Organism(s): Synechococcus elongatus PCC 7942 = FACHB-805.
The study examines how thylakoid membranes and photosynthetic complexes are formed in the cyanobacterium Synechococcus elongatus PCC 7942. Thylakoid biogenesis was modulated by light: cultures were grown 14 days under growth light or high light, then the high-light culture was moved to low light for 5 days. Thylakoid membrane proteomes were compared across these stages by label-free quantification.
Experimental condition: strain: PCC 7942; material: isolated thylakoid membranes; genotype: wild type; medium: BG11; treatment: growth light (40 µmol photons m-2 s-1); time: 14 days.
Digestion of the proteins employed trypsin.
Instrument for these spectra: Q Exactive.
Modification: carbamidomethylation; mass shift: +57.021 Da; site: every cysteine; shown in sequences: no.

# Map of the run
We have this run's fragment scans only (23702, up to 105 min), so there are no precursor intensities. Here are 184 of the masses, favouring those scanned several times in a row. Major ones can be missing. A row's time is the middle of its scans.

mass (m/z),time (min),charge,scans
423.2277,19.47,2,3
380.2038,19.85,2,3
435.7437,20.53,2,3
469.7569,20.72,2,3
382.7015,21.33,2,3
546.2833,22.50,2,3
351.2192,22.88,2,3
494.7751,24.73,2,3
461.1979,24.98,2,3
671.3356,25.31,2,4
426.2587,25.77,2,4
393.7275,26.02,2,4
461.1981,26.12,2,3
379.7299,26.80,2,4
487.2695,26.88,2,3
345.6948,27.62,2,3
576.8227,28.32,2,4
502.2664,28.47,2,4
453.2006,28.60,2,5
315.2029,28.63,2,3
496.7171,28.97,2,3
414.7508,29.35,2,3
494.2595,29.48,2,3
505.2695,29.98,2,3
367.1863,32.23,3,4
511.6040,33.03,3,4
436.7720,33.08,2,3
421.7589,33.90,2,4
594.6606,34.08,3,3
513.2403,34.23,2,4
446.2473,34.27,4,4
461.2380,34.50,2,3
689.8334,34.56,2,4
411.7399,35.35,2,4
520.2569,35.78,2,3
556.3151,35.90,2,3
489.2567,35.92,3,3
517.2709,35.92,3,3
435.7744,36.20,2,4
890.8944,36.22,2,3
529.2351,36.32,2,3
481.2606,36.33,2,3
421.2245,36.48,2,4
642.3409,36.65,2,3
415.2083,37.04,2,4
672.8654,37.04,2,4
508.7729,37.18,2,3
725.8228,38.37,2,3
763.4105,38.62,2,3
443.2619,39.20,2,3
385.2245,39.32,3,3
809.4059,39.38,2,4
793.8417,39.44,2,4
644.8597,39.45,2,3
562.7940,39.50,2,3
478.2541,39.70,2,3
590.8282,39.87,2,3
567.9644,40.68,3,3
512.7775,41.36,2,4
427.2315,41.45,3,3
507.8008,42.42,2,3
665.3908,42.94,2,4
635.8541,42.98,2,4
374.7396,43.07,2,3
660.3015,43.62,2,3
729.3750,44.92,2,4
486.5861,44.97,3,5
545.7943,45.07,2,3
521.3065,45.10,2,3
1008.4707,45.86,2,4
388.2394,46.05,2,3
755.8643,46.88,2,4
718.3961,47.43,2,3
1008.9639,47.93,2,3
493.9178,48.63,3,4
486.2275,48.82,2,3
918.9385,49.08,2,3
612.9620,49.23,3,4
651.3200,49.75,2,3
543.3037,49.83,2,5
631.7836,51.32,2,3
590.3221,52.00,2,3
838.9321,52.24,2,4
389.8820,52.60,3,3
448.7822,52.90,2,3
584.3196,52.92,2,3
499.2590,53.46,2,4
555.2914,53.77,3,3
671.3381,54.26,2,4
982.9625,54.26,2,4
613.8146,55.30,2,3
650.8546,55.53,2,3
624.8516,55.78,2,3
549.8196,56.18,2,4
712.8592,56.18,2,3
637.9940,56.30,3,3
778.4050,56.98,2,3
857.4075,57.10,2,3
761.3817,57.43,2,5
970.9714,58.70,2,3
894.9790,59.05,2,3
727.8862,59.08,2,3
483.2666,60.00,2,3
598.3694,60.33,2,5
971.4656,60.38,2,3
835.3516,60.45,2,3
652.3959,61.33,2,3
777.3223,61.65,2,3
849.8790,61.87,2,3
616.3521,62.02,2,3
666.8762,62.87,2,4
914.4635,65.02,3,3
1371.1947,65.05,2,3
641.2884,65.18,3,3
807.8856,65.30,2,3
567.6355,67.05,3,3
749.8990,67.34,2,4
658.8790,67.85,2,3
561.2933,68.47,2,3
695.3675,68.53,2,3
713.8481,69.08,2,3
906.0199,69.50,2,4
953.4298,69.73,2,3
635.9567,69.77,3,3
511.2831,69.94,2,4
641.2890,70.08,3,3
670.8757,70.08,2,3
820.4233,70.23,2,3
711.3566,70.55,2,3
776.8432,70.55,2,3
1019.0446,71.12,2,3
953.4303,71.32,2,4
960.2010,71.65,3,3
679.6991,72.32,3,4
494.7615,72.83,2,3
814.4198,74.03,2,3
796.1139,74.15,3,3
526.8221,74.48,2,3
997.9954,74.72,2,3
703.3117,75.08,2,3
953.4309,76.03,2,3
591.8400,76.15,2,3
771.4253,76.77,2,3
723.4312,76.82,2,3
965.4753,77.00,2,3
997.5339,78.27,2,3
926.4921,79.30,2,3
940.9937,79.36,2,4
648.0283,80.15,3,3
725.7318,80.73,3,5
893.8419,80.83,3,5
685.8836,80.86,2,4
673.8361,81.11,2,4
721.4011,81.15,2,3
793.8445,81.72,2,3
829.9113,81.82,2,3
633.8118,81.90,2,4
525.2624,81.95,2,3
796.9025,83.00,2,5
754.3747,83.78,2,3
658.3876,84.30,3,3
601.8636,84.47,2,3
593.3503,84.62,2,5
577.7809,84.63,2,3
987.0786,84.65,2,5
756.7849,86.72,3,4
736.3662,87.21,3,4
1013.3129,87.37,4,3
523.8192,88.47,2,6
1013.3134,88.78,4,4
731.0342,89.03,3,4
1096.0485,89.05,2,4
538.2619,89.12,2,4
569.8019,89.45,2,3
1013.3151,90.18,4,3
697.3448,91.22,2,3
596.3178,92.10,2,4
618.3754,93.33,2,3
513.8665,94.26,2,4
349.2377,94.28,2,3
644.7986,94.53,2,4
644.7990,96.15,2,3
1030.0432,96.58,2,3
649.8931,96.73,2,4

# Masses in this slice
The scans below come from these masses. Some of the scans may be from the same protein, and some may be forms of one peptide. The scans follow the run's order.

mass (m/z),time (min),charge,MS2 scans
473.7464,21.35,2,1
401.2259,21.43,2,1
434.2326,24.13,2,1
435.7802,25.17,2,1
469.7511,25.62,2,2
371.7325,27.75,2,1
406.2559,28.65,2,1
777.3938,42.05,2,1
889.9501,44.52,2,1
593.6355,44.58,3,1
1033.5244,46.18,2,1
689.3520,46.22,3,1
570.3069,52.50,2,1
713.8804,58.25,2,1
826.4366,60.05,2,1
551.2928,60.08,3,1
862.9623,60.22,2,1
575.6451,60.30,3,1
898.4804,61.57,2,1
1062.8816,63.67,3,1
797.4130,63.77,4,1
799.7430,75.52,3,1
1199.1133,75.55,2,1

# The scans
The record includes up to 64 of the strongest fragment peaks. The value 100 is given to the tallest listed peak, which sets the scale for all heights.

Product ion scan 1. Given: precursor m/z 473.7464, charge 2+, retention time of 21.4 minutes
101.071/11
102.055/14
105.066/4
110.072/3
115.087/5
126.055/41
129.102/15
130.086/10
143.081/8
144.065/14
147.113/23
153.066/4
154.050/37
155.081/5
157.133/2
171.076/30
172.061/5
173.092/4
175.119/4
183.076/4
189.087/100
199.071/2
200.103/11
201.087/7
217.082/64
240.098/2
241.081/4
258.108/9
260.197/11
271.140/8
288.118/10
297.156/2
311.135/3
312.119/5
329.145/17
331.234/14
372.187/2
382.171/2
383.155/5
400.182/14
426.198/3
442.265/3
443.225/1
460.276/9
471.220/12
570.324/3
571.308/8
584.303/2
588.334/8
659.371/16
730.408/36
Fragment ions: {"immonium Q": 101.071, "immonium E": 102.055, "internal AA-CO": 115.087, "y1-H2O": 129.102, "y1-NH3": 130.086, "internal AA": 143.081, "y1": 147.113, "internal EA-CO": 173.092, "internal EA-H2O": 183.076, "a2": 189.087, "b2-H2O": 199.071, "internal AQ": 200.103, "internal EA": 201.087, "b2": 217.082, "internal QE-H2O": 240.098, "internal QE": 258.108, "y2": 260.197, "internal AAQ": 271.140, "b3": 288.118, "internal AQE-H2O": 311.135, "internal AQE": 329.145, "y3": 331.234, "internal EAAQ": 400.182, "y4-H2O": 442.265, "y4": 460.276, "y5-H2O": 570.324, "y5-NH3": 571.308, "y5": 588.334, "y6": 659.371, "y7": 730.408}
Shortlist: {"SEAAQEALK": 0.99}
Protein: UspA domain-containing protein (Synpcc7942_0700, Q31QD7)

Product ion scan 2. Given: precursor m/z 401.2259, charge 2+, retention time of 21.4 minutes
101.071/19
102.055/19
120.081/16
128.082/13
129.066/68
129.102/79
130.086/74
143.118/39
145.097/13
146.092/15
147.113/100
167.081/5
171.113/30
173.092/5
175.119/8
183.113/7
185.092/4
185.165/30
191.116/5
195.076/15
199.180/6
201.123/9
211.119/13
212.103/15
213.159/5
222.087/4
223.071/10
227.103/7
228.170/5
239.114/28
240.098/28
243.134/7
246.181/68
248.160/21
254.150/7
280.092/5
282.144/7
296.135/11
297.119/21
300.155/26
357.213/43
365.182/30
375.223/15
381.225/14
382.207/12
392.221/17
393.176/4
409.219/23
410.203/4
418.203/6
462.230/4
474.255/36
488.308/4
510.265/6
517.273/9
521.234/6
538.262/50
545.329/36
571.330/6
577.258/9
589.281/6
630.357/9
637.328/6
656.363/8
Fragment ions: {"a1": 101.071, "immonium E": 102.055, "y1-H2O": 129.102, "y1-NH3": 130.086, "internal GI-CO": 143.118, "y1": 147.113, "internal GI": 171.113, "y2-H2O": 228.170, "b2-H2O": 239.114, "b2-NH3": 240.098, "internal IE": 243.134, "y2": 246.181, "internal GIE-H2O": 282.144, "b3-H2O": 296.135, "b3-NH3": 297.119, "internal GIE": 300.155, "y3-H2O": 357.213, "y3": 375.223, "parent-H2O++": 392.221, "b4-H2O": 409.219, "b4-NH3": 410.203, "y4": 488.308, "b5-H2O": 538.262, "y5": 545.329, "b6-H2O": 637.328, "y6-NH3": 656.363}
Shortlist: {"QQGIEVK": 0.99}
Protein: UspA domain-containing protein (Synpcc7942_0700, Q31QD7)

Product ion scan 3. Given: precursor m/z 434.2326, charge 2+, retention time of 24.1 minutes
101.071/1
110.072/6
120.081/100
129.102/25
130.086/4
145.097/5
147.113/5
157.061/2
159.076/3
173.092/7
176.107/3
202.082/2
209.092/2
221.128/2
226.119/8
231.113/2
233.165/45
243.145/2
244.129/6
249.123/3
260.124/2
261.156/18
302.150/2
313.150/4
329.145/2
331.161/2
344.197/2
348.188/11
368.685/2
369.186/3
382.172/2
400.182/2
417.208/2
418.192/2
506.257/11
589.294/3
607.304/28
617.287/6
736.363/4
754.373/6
Fragment ions: {"immonium F": 120.081, "y1-H2O": 129.102, "y1-NH3": 130.086, "internal TA-CO": 145.097, "y1": 147.113, "internal AS": 159.076, "internal TA": 173.092, "internal SN": 202.082, "internal FT-CO": 221.128, "internal FT-H2O": 231.113, "a2": 233.165, "y2-H2O": 243.145, "y2-NH3": 244.129, "internal FT": 249.123, "internal TAS": 260.124, "b2": 261.156, "y3-NH3": 331.161, "b3-H2O": 344.197, "y3": 348.188, "y7-H2O++": 368.685, "y4-H2O": 417.208, "y4-NH3": 418.192, "y5": 506.257, "b6-H2O": 589.294, "b6": 607.304, "y7-H2O": 736.363, "y7": 754.373}
Shortlist: {"LFTASSNK": 0.99}
Protein: UspA domain-containing protein (Synpcc7942_0700, Q31QD7)

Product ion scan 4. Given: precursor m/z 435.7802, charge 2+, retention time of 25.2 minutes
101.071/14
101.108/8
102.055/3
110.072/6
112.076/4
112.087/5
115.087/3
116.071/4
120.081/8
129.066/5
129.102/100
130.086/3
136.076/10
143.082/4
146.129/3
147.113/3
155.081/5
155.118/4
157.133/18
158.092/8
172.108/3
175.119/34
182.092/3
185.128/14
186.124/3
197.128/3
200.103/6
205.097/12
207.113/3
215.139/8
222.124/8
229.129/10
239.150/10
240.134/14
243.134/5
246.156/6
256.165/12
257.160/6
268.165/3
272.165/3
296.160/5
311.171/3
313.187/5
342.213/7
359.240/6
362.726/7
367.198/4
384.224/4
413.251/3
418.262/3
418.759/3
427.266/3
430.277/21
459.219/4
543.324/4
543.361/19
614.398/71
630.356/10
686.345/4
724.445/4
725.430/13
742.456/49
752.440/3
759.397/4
Fragment ions: {"immonium Q": 101.071, "a1": 101.108, "immonium R-NH3": 112.087, "internal AI-CO": 157.133, "y1-NH3": 158.092, "internal QA-CO": 172.108, "y1": 175.119, "internal AI": 185.128, "internal QA": 200.103, "y2-NH3": 229.129, "b2-H2O": 239.150, "b2-NH3": 240.134, "y2": 246.156, "internal AIA": 256.165, "b2": 257.160, "b3-NH3": 311.171, "internal QAI": 313.187, "y3-NH3": 342.213, "y3": 359.240, "internal QAIA": 384.224, "y4-NH3": 413.251, "parent-NH3++": 427.266, "y4": 430.277, "y5": 543.361, "y6": 614.398, "y7-NH3": 725.430, "y7": 742.456}
Shortlist: {"KQAIALAR": 0.99}
Protein: UspA domain-containing protein (Synpcc7942_0700, Q31QD7)

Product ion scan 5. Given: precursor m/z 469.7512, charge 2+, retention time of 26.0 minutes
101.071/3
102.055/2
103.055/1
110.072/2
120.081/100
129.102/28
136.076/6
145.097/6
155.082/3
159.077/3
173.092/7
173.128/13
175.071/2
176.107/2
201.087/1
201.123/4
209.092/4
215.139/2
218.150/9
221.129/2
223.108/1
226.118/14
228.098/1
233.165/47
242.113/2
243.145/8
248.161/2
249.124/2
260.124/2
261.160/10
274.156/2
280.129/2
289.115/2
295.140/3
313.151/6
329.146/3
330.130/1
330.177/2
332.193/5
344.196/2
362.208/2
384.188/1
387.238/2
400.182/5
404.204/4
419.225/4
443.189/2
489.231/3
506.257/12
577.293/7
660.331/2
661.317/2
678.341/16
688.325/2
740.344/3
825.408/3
Compared with scan 3, the neutral mass is about 71.04 Da heavier. Recurring here: that scan's b2. Shifted by that mass: that scan's y1 to 218.150 (y2 here), y3 to 419.225 (y4 here), y5 to 577.293 (y6 here), y7 to 825.408 (y8 here).
Fragment ions: {"immonium F": 120.081, "internal TA-CO": 145.097, "internal TA-H2O": 155.082, "internal AS": 159.077, "internal TA": 173.092, "internal SS": 175.071, "y2-NH3": 201.123, "y2": 218.150, "internal FT-CO": 221.129, "a2": 233.165, "internal TAS-H2O": 242.113, "internal NK": 243.145, "internal FT": 249.124, "internal TAS": 260.124, "b2": 261.160, "internal SSN": 289.115, "internal SNK": 330.177, "y3": 332.193, "b3-H2O": 344.196, "b3": 362.208, "y8-H2O++": 404.204, "y4": 419.225, "y5-NH3": 489.231, "y5": 506.257, "y6": 577.293, "y7-H2O": 660.331, "y7-NH3": 661.317, "y7": 678.341, "y8": 825.408}
Shortlist: {"LFTASSNKA": 0.99}
Protein: UspA domain-containing protein (Synpcc7942_0700, Q31QD7)

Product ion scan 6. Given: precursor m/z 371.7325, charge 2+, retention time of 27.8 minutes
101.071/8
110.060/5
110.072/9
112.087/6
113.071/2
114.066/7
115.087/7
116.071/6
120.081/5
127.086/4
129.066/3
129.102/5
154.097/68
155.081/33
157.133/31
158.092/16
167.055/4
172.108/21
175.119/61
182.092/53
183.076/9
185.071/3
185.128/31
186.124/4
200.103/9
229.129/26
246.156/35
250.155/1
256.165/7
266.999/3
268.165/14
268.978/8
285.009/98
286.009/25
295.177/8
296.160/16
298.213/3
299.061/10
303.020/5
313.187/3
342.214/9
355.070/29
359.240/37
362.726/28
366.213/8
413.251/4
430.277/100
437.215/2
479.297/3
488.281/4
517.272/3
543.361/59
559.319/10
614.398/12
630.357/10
Relative to scan 4, this peptide measures about 128.10 Da lighter. Recurring here: scan 4's y1, y2, y3, y4, y5 and y6.
Fragment ions: {"a1": 101.071, "immonium R-NH3": 112.087, "internal AI-CO": 157.133, "y1-NH3": 158.092, "a2": 172.108, "y1": 175.119, "b2-H2O": 182.092, "b2-NH3": 183.076, "internal AI": 185.128, "b2": 200.103, "y2-NH3": 229.129, "y2": 246.156, "internal AIA": 256.165, "b3-H2O": 295.177, "b3-NH3": 296.160, "internal IAL": 298.213, "b3": 313.187, "y3-NH3": 342.214, "y3": 359.240, "parent-H2O++": 362.726, "b4-H2O": 366.213, "y4-NH3": 413.251, "y4": 430.277, "b5-H2O": 479.297, "y5": 543.361, "y6": 614.398}
Shortlist: {"QAIALAR": 0.99}
Protein: UspA domain-containing protein (Synpcc7942_0700, Q31QD7)

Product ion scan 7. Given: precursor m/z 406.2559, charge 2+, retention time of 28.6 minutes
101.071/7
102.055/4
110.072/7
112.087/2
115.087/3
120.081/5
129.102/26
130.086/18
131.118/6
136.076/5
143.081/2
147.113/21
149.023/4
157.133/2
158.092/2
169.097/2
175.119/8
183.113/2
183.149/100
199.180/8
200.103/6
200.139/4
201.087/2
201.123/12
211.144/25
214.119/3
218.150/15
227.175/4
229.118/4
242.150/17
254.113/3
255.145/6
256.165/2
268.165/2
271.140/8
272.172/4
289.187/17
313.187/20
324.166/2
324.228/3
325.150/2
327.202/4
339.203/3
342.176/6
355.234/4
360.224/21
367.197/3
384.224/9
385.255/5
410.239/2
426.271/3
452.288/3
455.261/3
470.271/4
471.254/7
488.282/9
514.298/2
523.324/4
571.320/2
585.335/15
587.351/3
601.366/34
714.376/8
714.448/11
Fragment ions: {"immonium Q": 101.071, "internal AA-CO": 115.087, "y1-H2O": 129.102, "y1-NH3": 130.086, "internal AA": 143.081, "y1": 147.113, "a2": 183.149, "internal IL-CO": 199.180, "internal QA": 200.103, "y2-H2O": 200.139, "y2-NH3": 201.123, "b2": 211.144, "internal AAA": 214.119, "y2": 218.150, "internal IL": 227.175, "internal LQ": 242.150, "internal QAA": 271.140, "y3": 289.187, "internal LQA": 313.187, "b3": 324.228, "internal QAAA": 342.176, "internal ILQ": 355.234, "y4": 360.224, "internal LQAA": 384.224, "internal ILQA": 426.271, "b4": 452.288, "y5-NH3": 471.254, "y5": 488.282, "b5": 523.324, "y6": 601.366, "y7": 714.448}
Shortlist: {"PILQAAAK": 0.99}
Protein: UspA domain-containing protein (Synpcc7942_0700, Q31QD7)

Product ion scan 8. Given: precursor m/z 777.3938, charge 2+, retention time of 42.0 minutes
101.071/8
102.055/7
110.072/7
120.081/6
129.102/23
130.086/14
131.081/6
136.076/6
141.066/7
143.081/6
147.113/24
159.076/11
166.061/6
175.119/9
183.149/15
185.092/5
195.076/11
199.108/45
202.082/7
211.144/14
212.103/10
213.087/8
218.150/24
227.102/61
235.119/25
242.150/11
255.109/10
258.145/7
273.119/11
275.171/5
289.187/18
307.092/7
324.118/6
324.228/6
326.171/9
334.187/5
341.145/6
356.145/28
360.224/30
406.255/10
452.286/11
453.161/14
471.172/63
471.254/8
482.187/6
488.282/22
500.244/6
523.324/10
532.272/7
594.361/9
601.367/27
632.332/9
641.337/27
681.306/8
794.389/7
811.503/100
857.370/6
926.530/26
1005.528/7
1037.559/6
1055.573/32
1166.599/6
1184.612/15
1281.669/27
Compared with scan 7, the neutral mass is about 742.28 Da heavier. Shared peaks include that scan's y1, y2, y3, y4, y5 and y6.
Fragment ions: {"immonium Q": 101.071, "immonium E": 102.055, "y1-H2O": 129.102, "y1-NH3": 130.086, "a2": 131.081, "b2-H2O": 141.066, "internal AA": 143.081, "y1": 147.113, "b2": 159.076, "internal PI-CO": 183.149, "internal DP-CO": 185.092, "internal PE-CO": 199.108, "internal SN": 202.082, "internal PI": 211.144, "internal NP": 212.103, "internal DP": 213.087, "y2": 218.150, "internal PE": 227.102, "internal LQ": 242.150, "b3-H2O": 255.109, "b3": 273.119, "y3": 289.187, "internal PIL": 324.228, "internal DPI": 326.171, "internal NPE": 341.145, "internal PEE": 356.145, "y4": 360.224, "y8++": 406.255, "internal PILQ": 452.286, "internal PEED": 471.172, "y5-NH3": 471.254, "b5-NH3": 482.187, "y5": 488.282, "internal PILQA": 523.324, "internal PILQAA": 594.361, "y6": 601.367, "y12-H2O++": 632.332, "y12++": 641.337, "internal PEEDPI": 681.306, "y8": 811.503, "y9": 926.530, "y10-H2O": 1037.559, "y10": 1055.573, "y11-H2O": 1166.599, "y11": 1184.612, "y12": 1281.669}
Shortlist: {"ASNPEEDPILQAAAK": 0.99}
Protein: UspA domain-containing protein (Synpcc7942_0700, Q31QD7)

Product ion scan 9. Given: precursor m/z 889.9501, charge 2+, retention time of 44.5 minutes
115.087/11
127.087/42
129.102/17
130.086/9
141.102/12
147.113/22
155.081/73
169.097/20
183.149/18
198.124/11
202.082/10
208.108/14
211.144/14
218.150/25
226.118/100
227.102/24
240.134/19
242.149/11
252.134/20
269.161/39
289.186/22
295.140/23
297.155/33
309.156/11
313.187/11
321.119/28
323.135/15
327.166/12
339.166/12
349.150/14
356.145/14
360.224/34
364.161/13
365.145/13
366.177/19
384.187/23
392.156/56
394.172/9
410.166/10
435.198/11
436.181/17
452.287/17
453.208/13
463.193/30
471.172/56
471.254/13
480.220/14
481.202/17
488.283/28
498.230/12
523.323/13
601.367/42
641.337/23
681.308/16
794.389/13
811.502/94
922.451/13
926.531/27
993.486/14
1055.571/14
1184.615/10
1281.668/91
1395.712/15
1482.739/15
Relative to scan 8, the neutral mass is about 225.11 Da heavier. Recurring here: that scan's y5, y6, y8, y9, y10, y11, y12 and y12++. Shifted by that mass: scan 8's b2 to 384.187 (b5 here), b3 to 498.230 (b6 here).
Fragment ions: {"a2": 127.087, "y1-H2O": 129.102, "y1-NH3": 130.086, "internal PA-CO": 141.102, "y1": 147.113, "b2": 155.081, "internal PA": 169.097, "internal PI-CO": 183.149, "a3": 198.124, "internal SN": 202.082, "b3-H2O": 208.108, "internal PI": 211.144, "y2": 218.150, "b3": 226.118, "internal PE": 227.102, "internal PAA": 240.134, "internal LQ": 242.149, "a4": 269.161, "y3": 289.186, "b4": 297.155, "internal LQA": 313.187, "internal PAAS": 327.166, "internal PEE": 356.145, "y4": 360.224, "b5-H2O": 366.177, "b5": 384.187, "internal PILQ": 452.287, "internal PEED": 471.172, "y5-NH3": 471.254, "b6-H2O": 480.220, "b6-NH3": 481.202, "y5": 488.283, "b6": 498.230, "internal PILQA": 523.323, "y6": 601.367, "y12++": 641.337, "internal PEEDPI": 681.308, "y8": 811.502, "y9": 926.531, "y10": 1055.571, "y11": 1184.615, "y12": 1281.668, "y13": 1395.712, "y14": 1482.739}
Shortlist: {"GPAASNPEEDPILQAAAK": 0.99}
Protein: UspA domain-containing protein (Synpcc7942_0700, Q31QD7)

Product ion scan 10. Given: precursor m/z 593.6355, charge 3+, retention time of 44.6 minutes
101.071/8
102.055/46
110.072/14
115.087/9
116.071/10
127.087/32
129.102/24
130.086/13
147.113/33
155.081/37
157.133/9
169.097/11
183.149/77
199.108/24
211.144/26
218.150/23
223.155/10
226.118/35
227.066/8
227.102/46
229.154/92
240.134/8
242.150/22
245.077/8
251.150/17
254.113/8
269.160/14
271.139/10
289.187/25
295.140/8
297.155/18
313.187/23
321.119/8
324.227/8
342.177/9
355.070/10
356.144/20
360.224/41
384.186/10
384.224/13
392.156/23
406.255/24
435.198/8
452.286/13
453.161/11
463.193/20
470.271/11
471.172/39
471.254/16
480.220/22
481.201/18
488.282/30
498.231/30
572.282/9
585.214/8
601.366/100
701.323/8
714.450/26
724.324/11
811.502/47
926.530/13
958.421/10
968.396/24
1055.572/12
Same neutral mass as scan 9, at another charge and at about the same time. Shared peaks include scan 9's y2, y3, y4, y5, y6, y8, y9 and y10.
Fragment ions: {"immonium Q": 101.071, "immonium E": 102.055, "a2": 127.087, "y1-H2O": 129.102, "y1-NH3": 130.086, "y1": 147.113, "b2": 155.081, "internal PA": 169.097, "internal PI-CO": 183.149, "internal PE-CO": 199.108, "internal PI": 211.144, "y2": 218.150, "b3": 226.118, "internal ED-H2O": 227.066, "internal PE": 227.102, "internal PAA": 240.134, "internal LQ": 242.150, "internal ED": 245.077, "a4": 269.160, "internal QAA": 271.139, "y3": 289.187, "b4": 297.155, "internal LQA": 313.187, "internal PIL": 324.227, "internal QAAA": 342.177, "internal PEE": 356.144, "y4": 360.224, "b5": 384.186, "internal LQAA": 384.224, "y8++": 406.255, "internal PILQ": 452.286, "internal PEED": 471.172, "y5-NH3": 471.254, "b6-H2O": 480.220, "b6-NH3": 481.201, "y5": 488.282, "b6": 498.231, "y6": 601.366, "y7": 714.450, "b8": 724.324, "y8": 811.502, "y9": 926.530, "b10": 968.396, "y10": 1055.572}
Shortlist: {"GPAASNPEEDPILQAAAK": 0.99}
Protein: UspA domain-containing protein (Synpcc7942_0700, Q31QD7)

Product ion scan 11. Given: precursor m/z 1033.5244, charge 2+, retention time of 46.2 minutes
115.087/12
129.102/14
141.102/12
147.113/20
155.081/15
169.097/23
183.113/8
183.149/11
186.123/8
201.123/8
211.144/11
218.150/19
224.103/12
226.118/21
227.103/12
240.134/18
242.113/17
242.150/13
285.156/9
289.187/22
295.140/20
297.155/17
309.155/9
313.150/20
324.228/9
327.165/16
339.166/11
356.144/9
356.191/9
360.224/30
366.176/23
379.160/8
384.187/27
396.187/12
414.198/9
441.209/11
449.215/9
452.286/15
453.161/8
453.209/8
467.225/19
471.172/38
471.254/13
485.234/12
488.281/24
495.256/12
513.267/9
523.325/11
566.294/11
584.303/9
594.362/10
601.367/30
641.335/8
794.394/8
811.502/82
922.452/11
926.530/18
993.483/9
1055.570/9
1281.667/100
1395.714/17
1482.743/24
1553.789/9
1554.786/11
Compared with scan 9, this peptide measures about 287.15 Da heavier. The peaks in common include scan 9's y6, y8, y9, y10, y12, y12++, y13 and y14. Shifted by that mass: scan 9's b3 to 513.267 (b6 here), b4 to 584.303 (b7 here).
Fragment ions: {"y1-H2O": 129.102, "internal PA-CO": 141.102, "y1": 147.113, "internal GP": 155.081, "internal PA": 169.097, "b2-H2O": 183.113, "internal PI-CO": 183.149, "b2": 201.123, "internal PI": 211.144, "y2": 218.150, "internal SGP-H2O": 224.103, "internal GPA": 226.118, "internal PE": 227.103, "internal PAA": 240.134, "internal SGP": 242.113, "internal LQ": 242.150, "y3": 289.187, "internal GPAA": 297.155, "internal SGPA": 313.150, "internal PIL": 324.228, "b4-H2O": 327.165, "internal PEE": 356.144, "y4": 360.224, "internal PAASN": 441.209, "internal PILQ": 452.286, "internal PEED": 471.172, "y5-NH3": 471.254, "y5": 488.281, "b6-H2O": 495.256, "b6": 513.267, "internal PILQA": 523.325, "b7-H2O": 566.294, "b7": 584.303, "internal PILQAA": 594.362, "y6": 601.367, "y12++": 641.335, "y8": 811.502, "y9": 926.530, "y10": 1055.570, "y12": 1281.667, "y13": 1395.714, "y14": 1482.743, "y15": 1553.789, "y15 M+1": 1554.786}
Shortlist: {"VTSGPAASNPEEDPILQAAAK": 0.99}
Protein: UspA domain-containing protein (Synpcc7942_0700, Q31QD7)

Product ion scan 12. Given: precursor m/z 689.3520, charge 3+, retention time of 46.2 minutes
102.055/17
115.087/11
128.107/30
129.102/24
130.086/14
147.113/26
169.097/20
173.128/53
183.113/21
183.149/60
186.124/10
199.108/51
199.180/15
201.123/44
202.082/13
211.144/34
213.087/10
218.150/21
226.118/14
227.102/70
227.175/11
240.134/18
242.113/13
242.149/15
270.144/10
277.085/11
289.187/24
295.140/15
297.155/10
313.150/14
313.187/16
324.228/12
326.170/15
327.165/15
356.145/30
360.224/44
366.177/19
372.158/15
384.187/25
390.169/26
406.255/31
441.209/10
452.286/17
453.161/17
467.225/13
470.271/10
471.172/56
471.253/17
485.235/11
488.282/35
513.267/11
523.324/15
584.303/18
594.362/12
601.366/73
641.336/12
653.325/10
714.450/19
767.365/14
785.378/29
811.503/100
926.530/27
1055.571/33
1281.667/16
Same neutral mass as scan 11, at another charge and at about the same time. The peaks in common include that scan's y4, y5, y6, y8, y9, y10, y12 and y12++.
Fragment ions: {"immonium E": 102.055, "y1-H2O": 129.102, "y1-NH3": 130.086, "y1": 147.113, "internal PA": 169.097, "a2": 173.128, "b2-H2O": 183.113, "internal PI-CO": 183.149, "internal PE-CO": 199.108, "internal IL-CO": 199.180, "b2": 201.123, "internal SN": 202.082, "internal PI": 211.144, "internal DP": 213.087, "y2": 218.150, "internal GPA": 226.118, "internal PE": 227.102, "internal IL": 227.175, "internal PAA": 240.134, "internal SGP": 242.113, "internal LQ": 242.149, "b3-H2O": 270.144, "y3": 289.187, "internal GPAA": 297.155, "internal SGPA": 313.150, "internal LQA": 313.187, "internal PIL": 324.228, "internal DPI": 326.170, "b4-H2O": 327.165, "internal PEE": 356.145, "y4": 360.224, "y8++": 406.255, "internal PAASN": 441.209, "internal PILQ": 452.286, "internal PEED": 471.172, "y5-NH3": 471.253, "y5": 488.282, "b6": 513.267, "internal PILQA": 523.324, "b7": 584.303, "internal PILQAA": 594.362, "y6": 601.366, "y12++": 641.336, "b8-H2O": 653.325, "y7": 714.450, "b9-H2O": 767.365, "b9": 785.378, "y8": 811.503, "y9": 926.530, "y10": 1055.571, "y12": 1281.667}
Shortlist: {"VTSGPAASNPEEDPILQAAAK": 0.99}
Protein: UspA domain-containing protein (Synpcc7942_0700, Q31QD7)

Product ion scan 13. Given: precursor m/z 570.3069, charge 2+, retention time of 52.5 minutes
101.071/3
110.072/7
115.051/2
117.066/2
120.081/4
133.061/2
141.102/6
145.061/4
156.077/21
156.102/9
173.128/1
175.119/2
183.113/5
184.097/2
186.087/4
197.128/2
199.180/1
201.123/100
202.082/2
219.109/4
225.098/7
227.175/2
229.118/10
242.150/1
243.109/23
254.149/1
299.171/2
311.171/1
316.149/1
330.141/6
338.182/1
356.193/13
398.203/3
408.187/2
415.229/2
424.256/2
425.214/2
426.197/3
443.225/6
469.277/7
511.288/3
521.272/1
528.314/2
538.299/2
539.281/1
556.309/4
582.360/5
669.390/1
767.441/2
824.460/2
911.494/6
Fragment ions: {"immonium Q": 101.071, "immonium H": 110.072, "internal GG": 115.051, "internal SG-CO": 117.066, "internal SG": 145.061, "y1": 156.077, "internal GQ": 186.087, "internal LL-CO": 199.180, "a2": 201.123, "internal SGG": 202.082, "y2-H2O": 225.098, "internal LL": 227.175, "b2": 229.118, "internal QL": 242.150, "y2": 243.109, "internal GQL": 299.171, "b3": 316.149, "internal SGGQ": 330.141, "y3-H2O": 338.182, "y3": 356.193, "y4": 469.277, "y5": 582.360, "y7": 767.441, "y8": 824.460, "y9": 911.494}
Shortlist: {"DISGGQLLLSH": 0.99}
Protein: UspA domain-containing protein (Synpcc7942_0700, Q31QD7)

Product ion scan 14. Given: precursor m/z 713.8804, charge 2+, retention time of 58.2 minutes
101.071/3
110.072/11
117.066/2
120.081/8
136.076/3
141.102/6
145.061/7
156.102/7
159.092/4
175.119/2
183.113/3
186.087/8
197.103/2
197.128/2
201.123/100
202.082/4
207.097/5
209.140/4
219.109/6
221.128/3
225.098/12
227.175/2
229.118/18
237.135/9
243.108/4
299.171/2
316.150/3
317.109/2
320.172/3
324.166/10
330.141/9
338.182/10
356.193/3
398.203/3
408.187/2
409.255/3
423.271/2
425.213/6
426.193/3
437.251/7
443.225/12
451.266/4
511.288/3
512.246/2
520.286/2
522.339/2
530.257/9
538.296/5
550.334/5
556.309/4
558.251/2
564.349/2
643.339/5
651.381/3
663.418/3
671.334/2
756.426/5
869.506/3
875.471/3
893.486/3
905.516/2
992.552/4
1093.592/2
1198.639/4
Compared with scan 13, this peptide measures about 287.15 Da heavier. Shared peaks include that scan's b2 and b3. Shifted by that mass: scan 13's y1 to 443.225 (y4 here), y2 to 530.257 (y5 here), y3 to 643.339 (y6 here), y4 to 756.426 (y7 here), y5 to 869.506 (y8 here).
Fragment ions: {"immonium Q": 101.071, "immonium H": 110.072, "internal SG-CO": 117.066, "internal SG": 145.061, "internal GQ": 186.087, "internal SH-CO": 197.103, "a2": 201.123, "internal SGG": 202.082, "y2": 207.097, "internal HV-CO": 209.140, "internal SH": 225.098, "internal LL": 227.175, "b2": 229.118, "internal HV": 237.135, "internal GGQ": 243.108, "internal GQL": 299.171, "b3": 316.150, "internal LSH-H2O": 320.172, "internal SHV": 324.166, "internal SGGQ": 330.141, "internal LSH": 338.182, "internal GGQL": 356.193, "y4-H2O": 425.213, "internal LSHV": 437.251, "y4": 443.225, "internal LLSH": 451.266, "y5-H2O": 512.246, "y5": 530.257, "y11++": 556.309, "b6": 558.251, "y6": 643.339, "b7": 671.334, "y7": 756.426, "y8": 869.506, "y11-H2O": 1093.592, "y12": 1198.639}
Shortlist: {"DISGGQLLLSHVTS": 0.99}
Protein: UspA domain-containing protein (Synpcc7942_0700, Q31QD7)

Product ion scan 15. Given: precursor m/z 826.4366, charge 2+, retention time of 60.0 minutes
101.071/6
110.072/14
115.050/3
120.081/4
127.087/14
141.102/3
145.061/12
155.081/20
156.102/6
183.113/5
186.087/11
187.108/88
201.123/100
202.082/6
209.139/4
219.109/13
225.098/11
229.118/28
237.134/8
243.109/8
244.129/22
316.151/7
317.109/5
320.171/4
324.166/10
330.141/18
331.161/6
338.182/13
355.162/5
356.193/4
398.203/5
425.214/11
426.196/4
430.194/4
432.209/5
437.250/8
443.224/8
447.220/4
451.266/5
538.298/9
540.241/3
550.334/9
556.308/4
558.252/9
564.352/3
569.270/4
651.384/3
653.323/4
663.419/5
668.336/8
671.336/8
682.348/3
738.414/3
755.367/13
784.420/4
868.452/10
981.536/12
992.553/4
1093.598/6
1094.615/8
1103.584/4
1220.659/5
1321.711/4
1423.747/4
Against scan 14, this peptide measures about 225.11 Da heavier. The peaks in common include scan 14's b2, b3, b6 and b7. Shifted by that mass: that scan's y2 to 432.209 (y5 here), y4 to 668.336 (y7 here), y5 to 755.367 (y8 here), y6 to 868.452 (y9 here), y7 to 981.536 (y10 here).
Fragment ions: {"immonium Q": 101.071, "immonium H": 110.072, "internal GG": 115.050, "internal GP-CO": 127.087, "internal SG": 145.061, "internal GP": 155.081, "internal GQ": 186.087, "y2": 187.108, "a2": 201.123, "internal SGG": 202.082, "internal HV-CO": 209.139, "internal SH": 225.098, "b2": 229.118, "internal HV": 237.134, "internal GGQ": 243.109, "y3": 244.129, "b3": 316.151, "internal LSH-H2O": 320.171, "internal SHV": 324.166, "internal SGGQ": 330.141, "y4": 331.161, "internal LSH": 338.182, "b4-H2O": 355.162, "internal GGQL": 356.193, "internal SHVT": 425.214, "b5": 430.194, "y5": 432.209, "internal LSHV": 437.250, "internal LLSH": 451.266, "b6-H2O": 540.241, "b6": 558.252, "b7-H2O": 653.323, "y7": 668.336, "b7": 671.336, "y8": 755.367, "b8": 784.420, "y9": 868.452, "y10": 981.536, "y11": 1094.615, "b11-H2O": 1103.584, "b12": 1220.659, "b13": 1321.711, "y15": 1423.747}
Shortlist: {"DISGGQLLLSHVTSGPA": 0.99}
Protein: UspA domain-containing protein (Synpcc7942_0700, Q31QD7)

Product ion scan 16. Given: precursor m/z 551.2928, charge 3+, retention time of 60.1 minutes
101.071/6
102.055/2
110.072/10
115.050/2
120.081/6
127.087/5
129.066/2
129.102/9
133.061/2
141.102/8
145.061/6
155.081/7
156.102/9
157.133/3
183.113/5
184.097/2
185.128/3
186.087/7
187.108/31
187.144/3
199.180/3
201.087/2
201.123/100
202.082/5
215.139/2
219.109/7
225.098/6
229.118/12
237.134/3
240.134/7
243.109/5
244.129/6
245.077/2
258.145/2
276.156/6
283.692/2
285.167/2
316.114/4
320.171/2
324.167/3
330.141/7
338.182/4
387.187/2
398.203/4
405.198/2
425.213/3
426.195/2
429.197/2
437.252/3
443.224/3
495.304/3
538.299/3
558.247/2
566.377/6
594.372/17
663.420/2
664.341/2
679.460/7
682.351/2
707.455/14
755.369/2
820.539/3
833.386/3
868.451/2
The same neutral mass as scan 15, in a different charge state and at about the same time. Shared peaks include scan 15's b2, b6, y2, y3, y8 and y9.
Fragment ions: {"immonium Q": 101.071, "immonium H": 110.072, "y2": 187.108, "a2": 201.123, "internal SGG": 202.082, "b2": 229.118, "internal ISG-H2O": 240.134, "internal GGQ": 243.109, "y3": 244.129, "internal ISG": 258.145, "internal LSH-H2O": 320.171, "internal SHV": 324.167, "internal SGGQ": 330.141, "internal LSH": 338.182, "internal SHVT": 425.213, "internal LSHV": 437.252, "b6": 558.247, "y8": 755.369, "y9": 868.451}
Shortlist: {"DISGGQLLLSHVTSGPA": 0.65}
Protein: UspA domain-containing protein (Synpcc7942_0700, Q31QD7), if the peptide is right

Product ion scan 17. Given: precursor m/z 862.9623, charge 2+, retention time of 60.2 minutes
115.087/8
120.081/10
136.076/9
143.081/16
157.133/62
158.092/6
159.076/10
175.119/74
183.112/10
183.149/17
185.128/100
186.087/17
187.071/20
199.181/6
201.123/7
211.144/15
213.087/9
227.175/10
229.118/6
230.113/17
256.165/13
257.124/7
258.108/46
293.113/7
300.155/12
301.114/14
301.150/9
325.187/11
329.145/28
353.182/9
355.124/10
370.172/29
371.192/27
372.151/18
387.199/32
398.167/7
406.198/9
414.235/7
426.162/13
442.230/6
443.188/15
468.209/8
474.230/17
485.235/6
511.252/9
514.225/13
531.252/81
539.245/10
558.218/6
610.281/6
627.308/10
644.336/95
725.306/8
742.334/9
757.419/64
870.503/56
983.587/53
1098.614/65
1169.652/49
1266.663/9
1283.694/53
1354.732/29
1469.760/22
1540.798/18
Fragment ions: {"internal AA-CO": 115.087, "internal AA": 143.081, "a2": 157.133, "y1-NH3": 158.092, "internal AD-CO": 159.076, "y1": 175.119, "b2": 185.128, "internal AN": 186.087, "internal AD": 187.071, "internal LL-CO": 199.181, "internal DL-CO": 201.123, "internal PD": 213.087, "internal LL": 227.175, "internal DL": 229.118, "b3": 256.165, "internal ANA": 257.124, "internal AAD": 258.108, "internal ADL": 300.155, "internal DAN": 301.114, "internal AADA": 329.145, "b4-H2O": 353.182, "y3-NH3": 370.172, "b4": 371.192, "internal ADAN": 372.151, "y3": 387.199, "a5": 414.235, "b5": 442.230, "y4": 474.230, "y5-NH3": 514.225, "y5": 531.252, "b6-NH3": 539.245, "b7-NH3": 610.281, "b7": 627.308, "y6": 644.336, "b8-NH3": 725.306, "b8": 742.334, "y7": 757.419, "y8": 870.503, "y9": 983.587, "y10": 1098.614, "y11": 1169.652, "y12-NH3": 1266.663, "y12": 1283.694, "y13": 1354.732, "y14": 1469.760, "y15": 1540.798}
Shortlist: {"IAADANADLLILGSPDR": 0.99}
Protein: UspA domain-containing protein (Synpcc7942_0700, Q31QD7)

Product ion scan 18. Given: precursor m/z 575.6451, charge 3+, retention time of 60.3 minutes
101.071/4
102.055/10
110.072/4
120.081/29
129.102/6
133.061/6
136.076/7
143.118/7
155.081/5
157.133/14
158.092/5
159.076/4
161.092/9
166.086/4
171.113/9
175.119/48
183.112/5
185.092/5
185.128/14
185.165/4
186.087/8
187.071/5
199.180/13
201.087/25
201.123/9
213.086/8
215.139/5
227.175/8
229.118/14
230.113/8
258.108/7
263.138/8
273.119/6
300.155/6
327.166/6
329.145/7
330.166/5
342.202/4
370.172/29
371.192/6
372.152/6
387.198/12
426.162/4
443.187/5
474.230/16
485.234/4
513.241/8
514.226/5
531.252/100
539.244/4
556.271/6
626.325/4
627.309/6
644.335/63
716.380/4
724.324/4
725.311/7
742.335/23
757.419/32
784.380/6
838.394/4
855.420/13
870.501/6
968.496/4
The same neutral mass as scan 17, in a different charge state and at about the same time. The peaks in common include that scan's b8, y1, y3, y4, y5, y6, y7 and y8.
Fragment ions: {"internal LG-CO": 143.118, "a2": 157.133, "y1-NH3": 158.092, "internal AD-CO": 159.076, "internal LG": 171.113, "y1": 175.119, "internal SP": 185.092, "b2": 185.128, "internal AN": 186.087, "internal AD": 187.071, "internal LL-CO": 199.180, "internal DL-CO": 201.123, "internal PD": 213.086, "internal LL": 227.175, "internal DL": 229.118, "internal AAD": 258.108, "y2-NH3": 273.119, "internal ADL": 300.155, "internal AADA": 329.145, "internal DLL": 342.202, "y3-NH3": 370.172, "b4": 371.192, "internal ADAN": 372.152, "y3": 387.198, "y4": 474.230, "y5-H2O": 513.241, "y5-NH3": 514.226, "y5": 531.252, "b6-NH3": 539.244, "b6": 556.271, "y6-H2O": 626.325, "b7": 627.309, "y6": 644.335, "b8-H2O": 724.324, "b8-NH3": 725.311, "b8": 742.335, "y7": 757.419, "b9-NH3": 838.394, "b9": 855.420, "y8": 870.501, "b10": 968.496}
Shortlist: {"IAADANADLLILGSPDR": 0.99}
Protein: UspA domain-containing protein (Synpcc7942_0700, Q31QD7)

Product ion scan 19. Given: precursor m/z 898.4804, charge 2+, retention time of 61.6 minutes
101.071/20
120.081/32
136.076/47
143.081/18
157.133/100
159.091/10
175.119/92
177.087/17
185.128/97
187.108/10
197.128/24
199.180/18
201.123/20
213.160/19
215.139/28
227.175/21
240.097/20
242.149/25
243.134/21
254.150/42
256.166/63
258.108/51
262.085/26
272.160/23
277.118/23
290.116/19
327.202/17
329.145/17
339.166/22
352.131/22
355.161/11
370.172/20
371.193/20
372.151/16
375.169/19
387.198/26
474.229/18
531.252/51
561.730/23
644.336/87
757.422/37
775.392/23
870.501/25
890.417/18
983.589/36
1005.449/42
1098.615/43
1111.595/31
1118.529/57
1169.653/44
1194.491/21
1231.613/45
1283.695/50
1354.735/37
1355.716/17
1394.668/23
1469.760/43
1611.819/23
Against scan 18, this peptide measures about 71.03 Da heavier. Shared peaks include scan 18's y1, y3, y4, y5, y6, y7 and y8. Shifted by that mass: that scan's b2 to 256.166 (b3 here).
Fragment ions: {"internal AA": 143.081, "a2": 157.133, "y1": 175.119, "b2": 185.128, "internal LL-CO": 199.180, "internal LL": 227.175, "b3": 256.166, "internal AAD": 258.108, "b4": 327.202, "internal AADA": 329.145, "y3-NH3": 370.172, "internal IAAD": 371.193, "internal ADAN": 372.151, "y3": 387.198, "y4": 474.229, "y5": 531.252, "y6": 644.336, "y7": 757.422, "y8": 870.501, "y9": 983.589, "y10": 1098.615, "y11": 1169.653, "y12": 1283.695, "y13": 1354.735, "y14": 1469.760, "y16": 1611.819}
Shortlist: {"AIAADANADLLILGSPDR": 0.99}
Protein: UspA domain-containing protein (Synpcc7942_0700, Q31QD7)

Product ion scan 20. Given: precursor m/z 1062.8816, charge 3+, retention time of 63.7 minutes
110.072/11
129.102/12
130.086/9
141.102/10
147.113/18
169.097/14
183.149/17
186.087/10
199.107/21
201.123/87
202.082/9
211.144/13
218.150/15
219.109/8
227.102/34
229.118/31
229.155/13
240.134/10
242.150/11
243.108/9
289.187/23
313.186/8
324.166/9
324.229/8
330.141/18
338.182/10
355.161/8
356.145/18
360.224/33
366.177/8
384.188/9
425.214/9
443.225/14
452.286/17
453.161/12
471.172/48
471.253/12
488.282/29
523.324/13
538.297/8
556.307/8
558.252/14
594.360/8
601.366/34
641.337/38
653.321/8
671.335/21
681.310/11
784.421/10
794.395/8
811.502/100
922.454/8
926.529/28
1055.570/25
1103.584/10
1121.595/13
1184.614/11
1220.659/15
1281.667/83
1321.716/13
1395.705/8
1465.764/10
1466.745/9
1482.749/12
Compared with scan 11, the neutral mass is about 1120.59 Da heavier. Shared peaks include that scan's y6, y8, y9, y10, y12, y12++, y13 and y14. Moved by the same mass: scan 11's b2 to 1321.716 (b13 here).
Fragment ions: {"immonium H": 110.072, "y1-H2O": 129.102, "y1-NH3": 130.086, "internal PA-CO": 141.102, "y1": 147.113, "internal PA": 169.097, "internal PI-CO": 183.149, "internal GQ": 186.087, "internal PE-CO": 199.107, "a2": 201.123, "internal SN": 202.082, "internal PI": 211.144, "y2": 218.150, "internal PE": 227.102, "b2": 229.118, "internal PAA": 240.134, "internal QL": 242.150, "internal GGQ": 243.108, "y3": 289.187, "internal LQA": 313.186, "internal SHV": 324.166, "internal PIL": 324.229, "internal SGGQ": 330.141, "internal LSH": 338.182, "b4-H2O": 355.161, "internal PEE": 356.145, "y4": 360.224, "internal SHVT": 425.214, "internal PILQ": 452.286, "internal PEED": 471.172, "y5-NH3": 471.253, "y5": 488.282, "internal PILQA": 523.324, "b6": 558.252, "internal PILQAA": 594.360, "y6": 601.366, "y12++": 641.337, "b7-H2O": 653.321, "b7": 671.335, "internal PEEDPI": 681.310, "b8": 784.421, "y8": 811.502, "y9": 926.529, "y10": 1055.570, "b11-H2O": 1103.584, "b11": 1121.595, "y11": 1184.614, "b12": 1220.659, "y12": 1281.667, "b13": 1321.716, "y13": 1395.705, "b15": 1465.764, "y14": 1482.749}
Shortlist: {"DISGGQLLLSHVTSGPAASNPEEDPILQAAAK": 0.99}
Protein: UspA domain-containing protein (Synpcc7942_0700, Q31QD7)

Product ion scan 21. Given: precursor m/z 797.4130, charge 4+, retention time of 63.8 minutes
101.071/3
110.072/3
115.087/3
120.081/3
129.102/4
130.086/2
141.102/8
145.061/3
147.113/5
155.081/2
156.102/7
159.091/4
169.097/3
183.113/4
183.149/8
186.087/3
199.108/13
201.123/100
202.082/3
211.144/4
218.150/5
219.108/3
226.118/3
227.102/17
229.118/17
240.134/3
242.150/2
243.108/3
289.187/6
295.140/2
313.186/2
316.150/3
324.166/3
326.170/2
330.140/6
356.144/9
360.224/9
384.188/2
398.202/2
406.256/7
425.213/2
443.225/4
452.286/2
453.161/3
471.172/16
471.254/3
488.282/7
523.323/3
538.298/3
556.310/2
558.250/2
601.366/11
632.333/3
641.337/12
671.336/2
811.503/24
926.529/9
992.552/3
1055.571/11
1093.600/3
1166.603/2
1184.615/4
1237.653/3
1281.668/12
Same neutral mass as scan 20, at another charge and at about the same time. Recurring here: that scan's y5, y6, y8, y9, y10, y11, y12 and y12++.
Fragment ions: {"immonium Q": 101.071, "immonium H": 110.072, "y1-H2O": 129.102, "y1-NH3": 130.086, "internal PA-CO": 141.102, "internal SG": 145.061, "y1": 147.113, "internal GP": 155.081, "internal PA": 169.097, "internal PI-CO": 183.149, "internal GQ": 186.087, "internal PE-CO": 199.108, "a2": 201.123, "internal SN": 202.082, "internal PI": 211.144, "y2": 218.150, "internal GPA": 226.118, "internal PE": 227.102, "b2": 229.118, "internal PAA": 240.134, "internal QL": 242.150, "internal GGQ": 243.108, "y3": 289.187, "internal LQA": 313.186, "b3": 316.150, "internal SHV": 324.166, "internal DPI": 326.170, "internal SGGQ": 330.140, "internal PEE": 356.144, "y4": 360.224, "y8++": 406.256, "internal SHVT": 425.213, "internal PILQ": 452.286, "internal PEED": 471.172, "y5-NH3": 471.254, "y5": 488.282, "internal PILQA": 523.323, "b6": 558.250, "y6": 601.366, "y12-H2O++": 632.333, "y12++": 641.337, "b7": 671.336, "y8": 811.503, "y9": 926.529, "y10": 1055.571, "y11-H2O": 1166.603, "y11": 1184.615, "y12": 1281.668}
Shortlist: {"DISGGQLLLSHVTSGPAASNPEEDPILQAAAK": 0.90}
Protein: UspA domain-containing protein (Synpcc7942_0700, Q31QD7)

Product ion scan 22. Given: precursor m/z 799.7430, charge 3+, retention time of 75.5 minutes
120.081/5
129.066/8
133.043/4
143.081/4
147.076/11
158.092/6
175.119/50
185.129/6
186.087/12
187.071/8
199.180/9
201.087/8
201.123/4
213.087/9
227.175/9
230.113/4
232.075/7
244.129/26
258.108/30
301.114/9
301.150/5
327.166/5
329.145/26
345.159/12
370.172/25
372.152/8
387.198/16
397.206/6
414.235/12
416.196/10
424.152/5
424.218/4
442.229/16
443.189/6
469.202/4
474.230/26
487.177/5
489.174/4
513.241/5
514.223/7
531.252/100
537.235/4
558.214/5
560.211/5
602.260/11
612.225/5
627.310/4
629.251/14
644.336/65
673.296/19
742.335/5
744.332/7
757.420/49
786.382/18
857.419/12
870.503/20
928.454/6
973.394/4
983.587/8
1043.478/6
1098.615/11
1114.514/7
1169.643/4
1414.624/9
Against scan 19, the neutral mass is about 601.26 Da heavier. Shared peaks include that scan's y4, y5, y6, y7, y8, y9, y10 and y11. Moved by the same mass: scan 19's b2 to 786.382 (b8 here), b3 to 857.419 (b9 here), b4 to 928.454 (b10 here).
Fragment ions: {"b2": 129.066, "immonium C(cam)": 133.043, "internal AA": 143.081, "y1-NH3": 158.092, "y1": 175.119, "internal AI": 185.129, "internal AN": 186.087, "internal GE": 187.071, "internal LL-CO": 199.180, "internal EA": 201.087, "internal PD": 213.087, "internal LL": 227.175, "a3": 230.113, "internal CA": 232.075, "b3": 258.108, "internal DAN": 301.114, "a4": 301.150, "b4": 329.145, "internal AIC": 345.159, "y3-NH3": 370.172, "internal ADAN": 372.152, "y3": 387.198, "a5": 414.235, "internal AICA": 416.196, "b5-H2O": 424.218, "b5": 442.229, "y4": 474.230, "y5-H2O": 513.241, "y5-NH3": 514.223, "y5": 531.252, "b6": 602.260, "y6-NH3": 627.310, "y6": 644.336, "b7": 673.296, "y7": 757.420, "b8": 786.382, "b9": 857.419, "y8": 870.503, "b10": 928.454, "y9": 983.587, "b11": 1043.478, "y10": 1098.615, "b12": 1114.514, "y11": 1169.643, "b15": 1414.624}
Shortlist: {"AGEAICAIAADANADLLILGSPDR": 0.99}
Protein: UspA domain-containing protein (Synpcc7942_0700, Q31QD7)

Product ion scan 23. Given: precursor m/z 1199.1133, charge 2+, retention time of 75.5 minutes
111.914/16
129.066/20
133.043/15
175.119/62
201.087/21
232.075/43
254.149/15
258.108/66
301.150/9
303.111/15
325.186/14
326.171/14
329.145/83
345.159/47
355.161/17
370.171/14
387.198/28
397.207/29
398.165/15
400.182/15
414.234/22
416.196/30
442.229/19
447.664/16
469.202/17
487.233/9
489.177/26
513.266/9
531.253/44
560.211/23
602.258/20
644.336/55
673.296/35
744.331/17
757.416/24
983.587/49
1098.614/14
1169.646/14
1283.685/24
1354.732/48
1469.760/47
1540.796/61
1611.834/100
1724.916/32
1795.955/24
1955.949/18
Same neutral mass as scan 22, in a different charge state and at about the same time. Shared peaks include that scan's y1, y3, y5, y6, y7, y9, y10 and y11.
Fragment ions: {"b2": 129.066, "immonium C(cam)": 133.043, "y1": 175.119, "internal EA": 201.087, "internal CA": 232.075, "b3": 258.108, "a4": 301.150, "b4": 329.145, "internal AIC": 345.159, "y3-NH3": 370.171, "y3": 387.198, "a5": 414.234, "internal AICA": 416.196, "b5": 442.229, "y5": 531.253, "b6": 602.258, "y6": 644.336, "b7": 673.296, "y7": 757.416, "y9": 983.587, "y10": 1098.614, "y11": 1169.646, "y12": 1283.685, "y13": 1354.732, "y14": 1469.760, "y15": 1540.796, "y16": 1611.834, "y17": 1724.916, "y18": 1795.955}
Shortlist: {"AGEAICAIAADANADLLILGSPDR": 0.99}
Protein: UspA domain-containing protein (Synpcc7942_0700, Q31QD7)

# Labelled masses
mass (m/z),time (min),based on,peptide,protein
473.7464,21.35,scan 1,SEAAQEALK,UspA domain-containing protein (Q31QD7)
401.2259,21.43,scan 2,QQGIEVK,UspA domain-containing protein (Q31QD7)
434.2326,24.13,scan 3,LFTASSNK,UspA domain-containing protein (Q31QD7)
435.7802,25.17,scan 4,KQAIALAR,UspA domain-containing protein (Q31QD7)
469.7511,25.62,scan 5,LFTASSNKA,UspA domain-containing protein (Q31QD7)
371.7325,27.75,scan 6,QAIALAR,UspA domain-containing protein (Q31QD7)
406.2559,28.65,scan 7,PILQAAAK,UspA domain-containing protein (Q31QD7)
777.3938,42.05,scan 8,ASNPEEDPILQAAAK,UspA domain-containing protein (Q31QD7)
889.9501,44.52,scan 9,GPAASNPEEDPILQAAAK,UspA domain-containing protein (Q31QD7)
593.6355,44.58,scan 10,GPAASNPEEDPILQAAAK,UspA domain-containing protein (Q31QD7)
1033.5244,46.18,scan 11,VTSGPAASNPEEDPILQAAAK,UspA domain-containing protein (Q31QD7)
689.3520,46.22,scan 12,VTSGPAASNPEEDPILQAAAK,UspA domain-containing protein (Q31QD7)
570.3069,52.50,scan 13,DISGGQLLLSH,UspA domain-containing protein (Q31QD7)
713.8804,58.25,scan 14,DISGGQLLLSHVTS,UspA domain-containing protein (Q31QD7)
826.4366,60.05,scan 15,DISGGQLLLSHVTSGPA,UspA domain-containing protein (Q31QD7)
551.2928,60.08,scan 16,DISGGQLLLSHVTSGPA (uncertain),"UspA domain-containing protein (Q31QD7), if the peptide is right"
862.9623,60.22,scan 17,IAADANADLLILGSPDR,UspA domain-containing protein (Q31QD7)
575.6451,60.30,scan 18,IAADANADLLILGSPDR,UspA domain-containing protein (Q31QD7)
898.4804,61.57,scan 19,AIAADANADLLILGSPDR,UspA domain-containing protein (Q31QD7)
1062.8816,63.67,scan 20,DISGGQLLLSHVTSGPAASNPEEDPILQAAAK,UspA domain-containing protein (Q31QD7)
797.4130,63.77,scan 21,DISGGQLLLSHVTSGPAASNPEEDPILQAAAK,UspA domain-containing protein (Q31QD7)
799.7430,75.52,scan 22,AGEAICAIAADANADLLILGSPDR,UspA domain-containing protein (Q31QD7)
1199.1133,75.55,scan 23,AGEAICAIAADANADLLILGSPDR,UspA domain-containing protein (Q31QD7)

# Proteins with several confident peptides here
- Scans 1, 2, 3, 4, 5, 6, 7, 8, 9, 10, 11, 12, 13, 14, 15, 17, 18, 19, 20, 21, 22 and 23: 17 peptides of UspA domain-containing protein (Synpcc7942_0700, Q31QD7). These scans cover residues 179-226 and 230-268 of its 306 residues. Scan 16 may belong here too.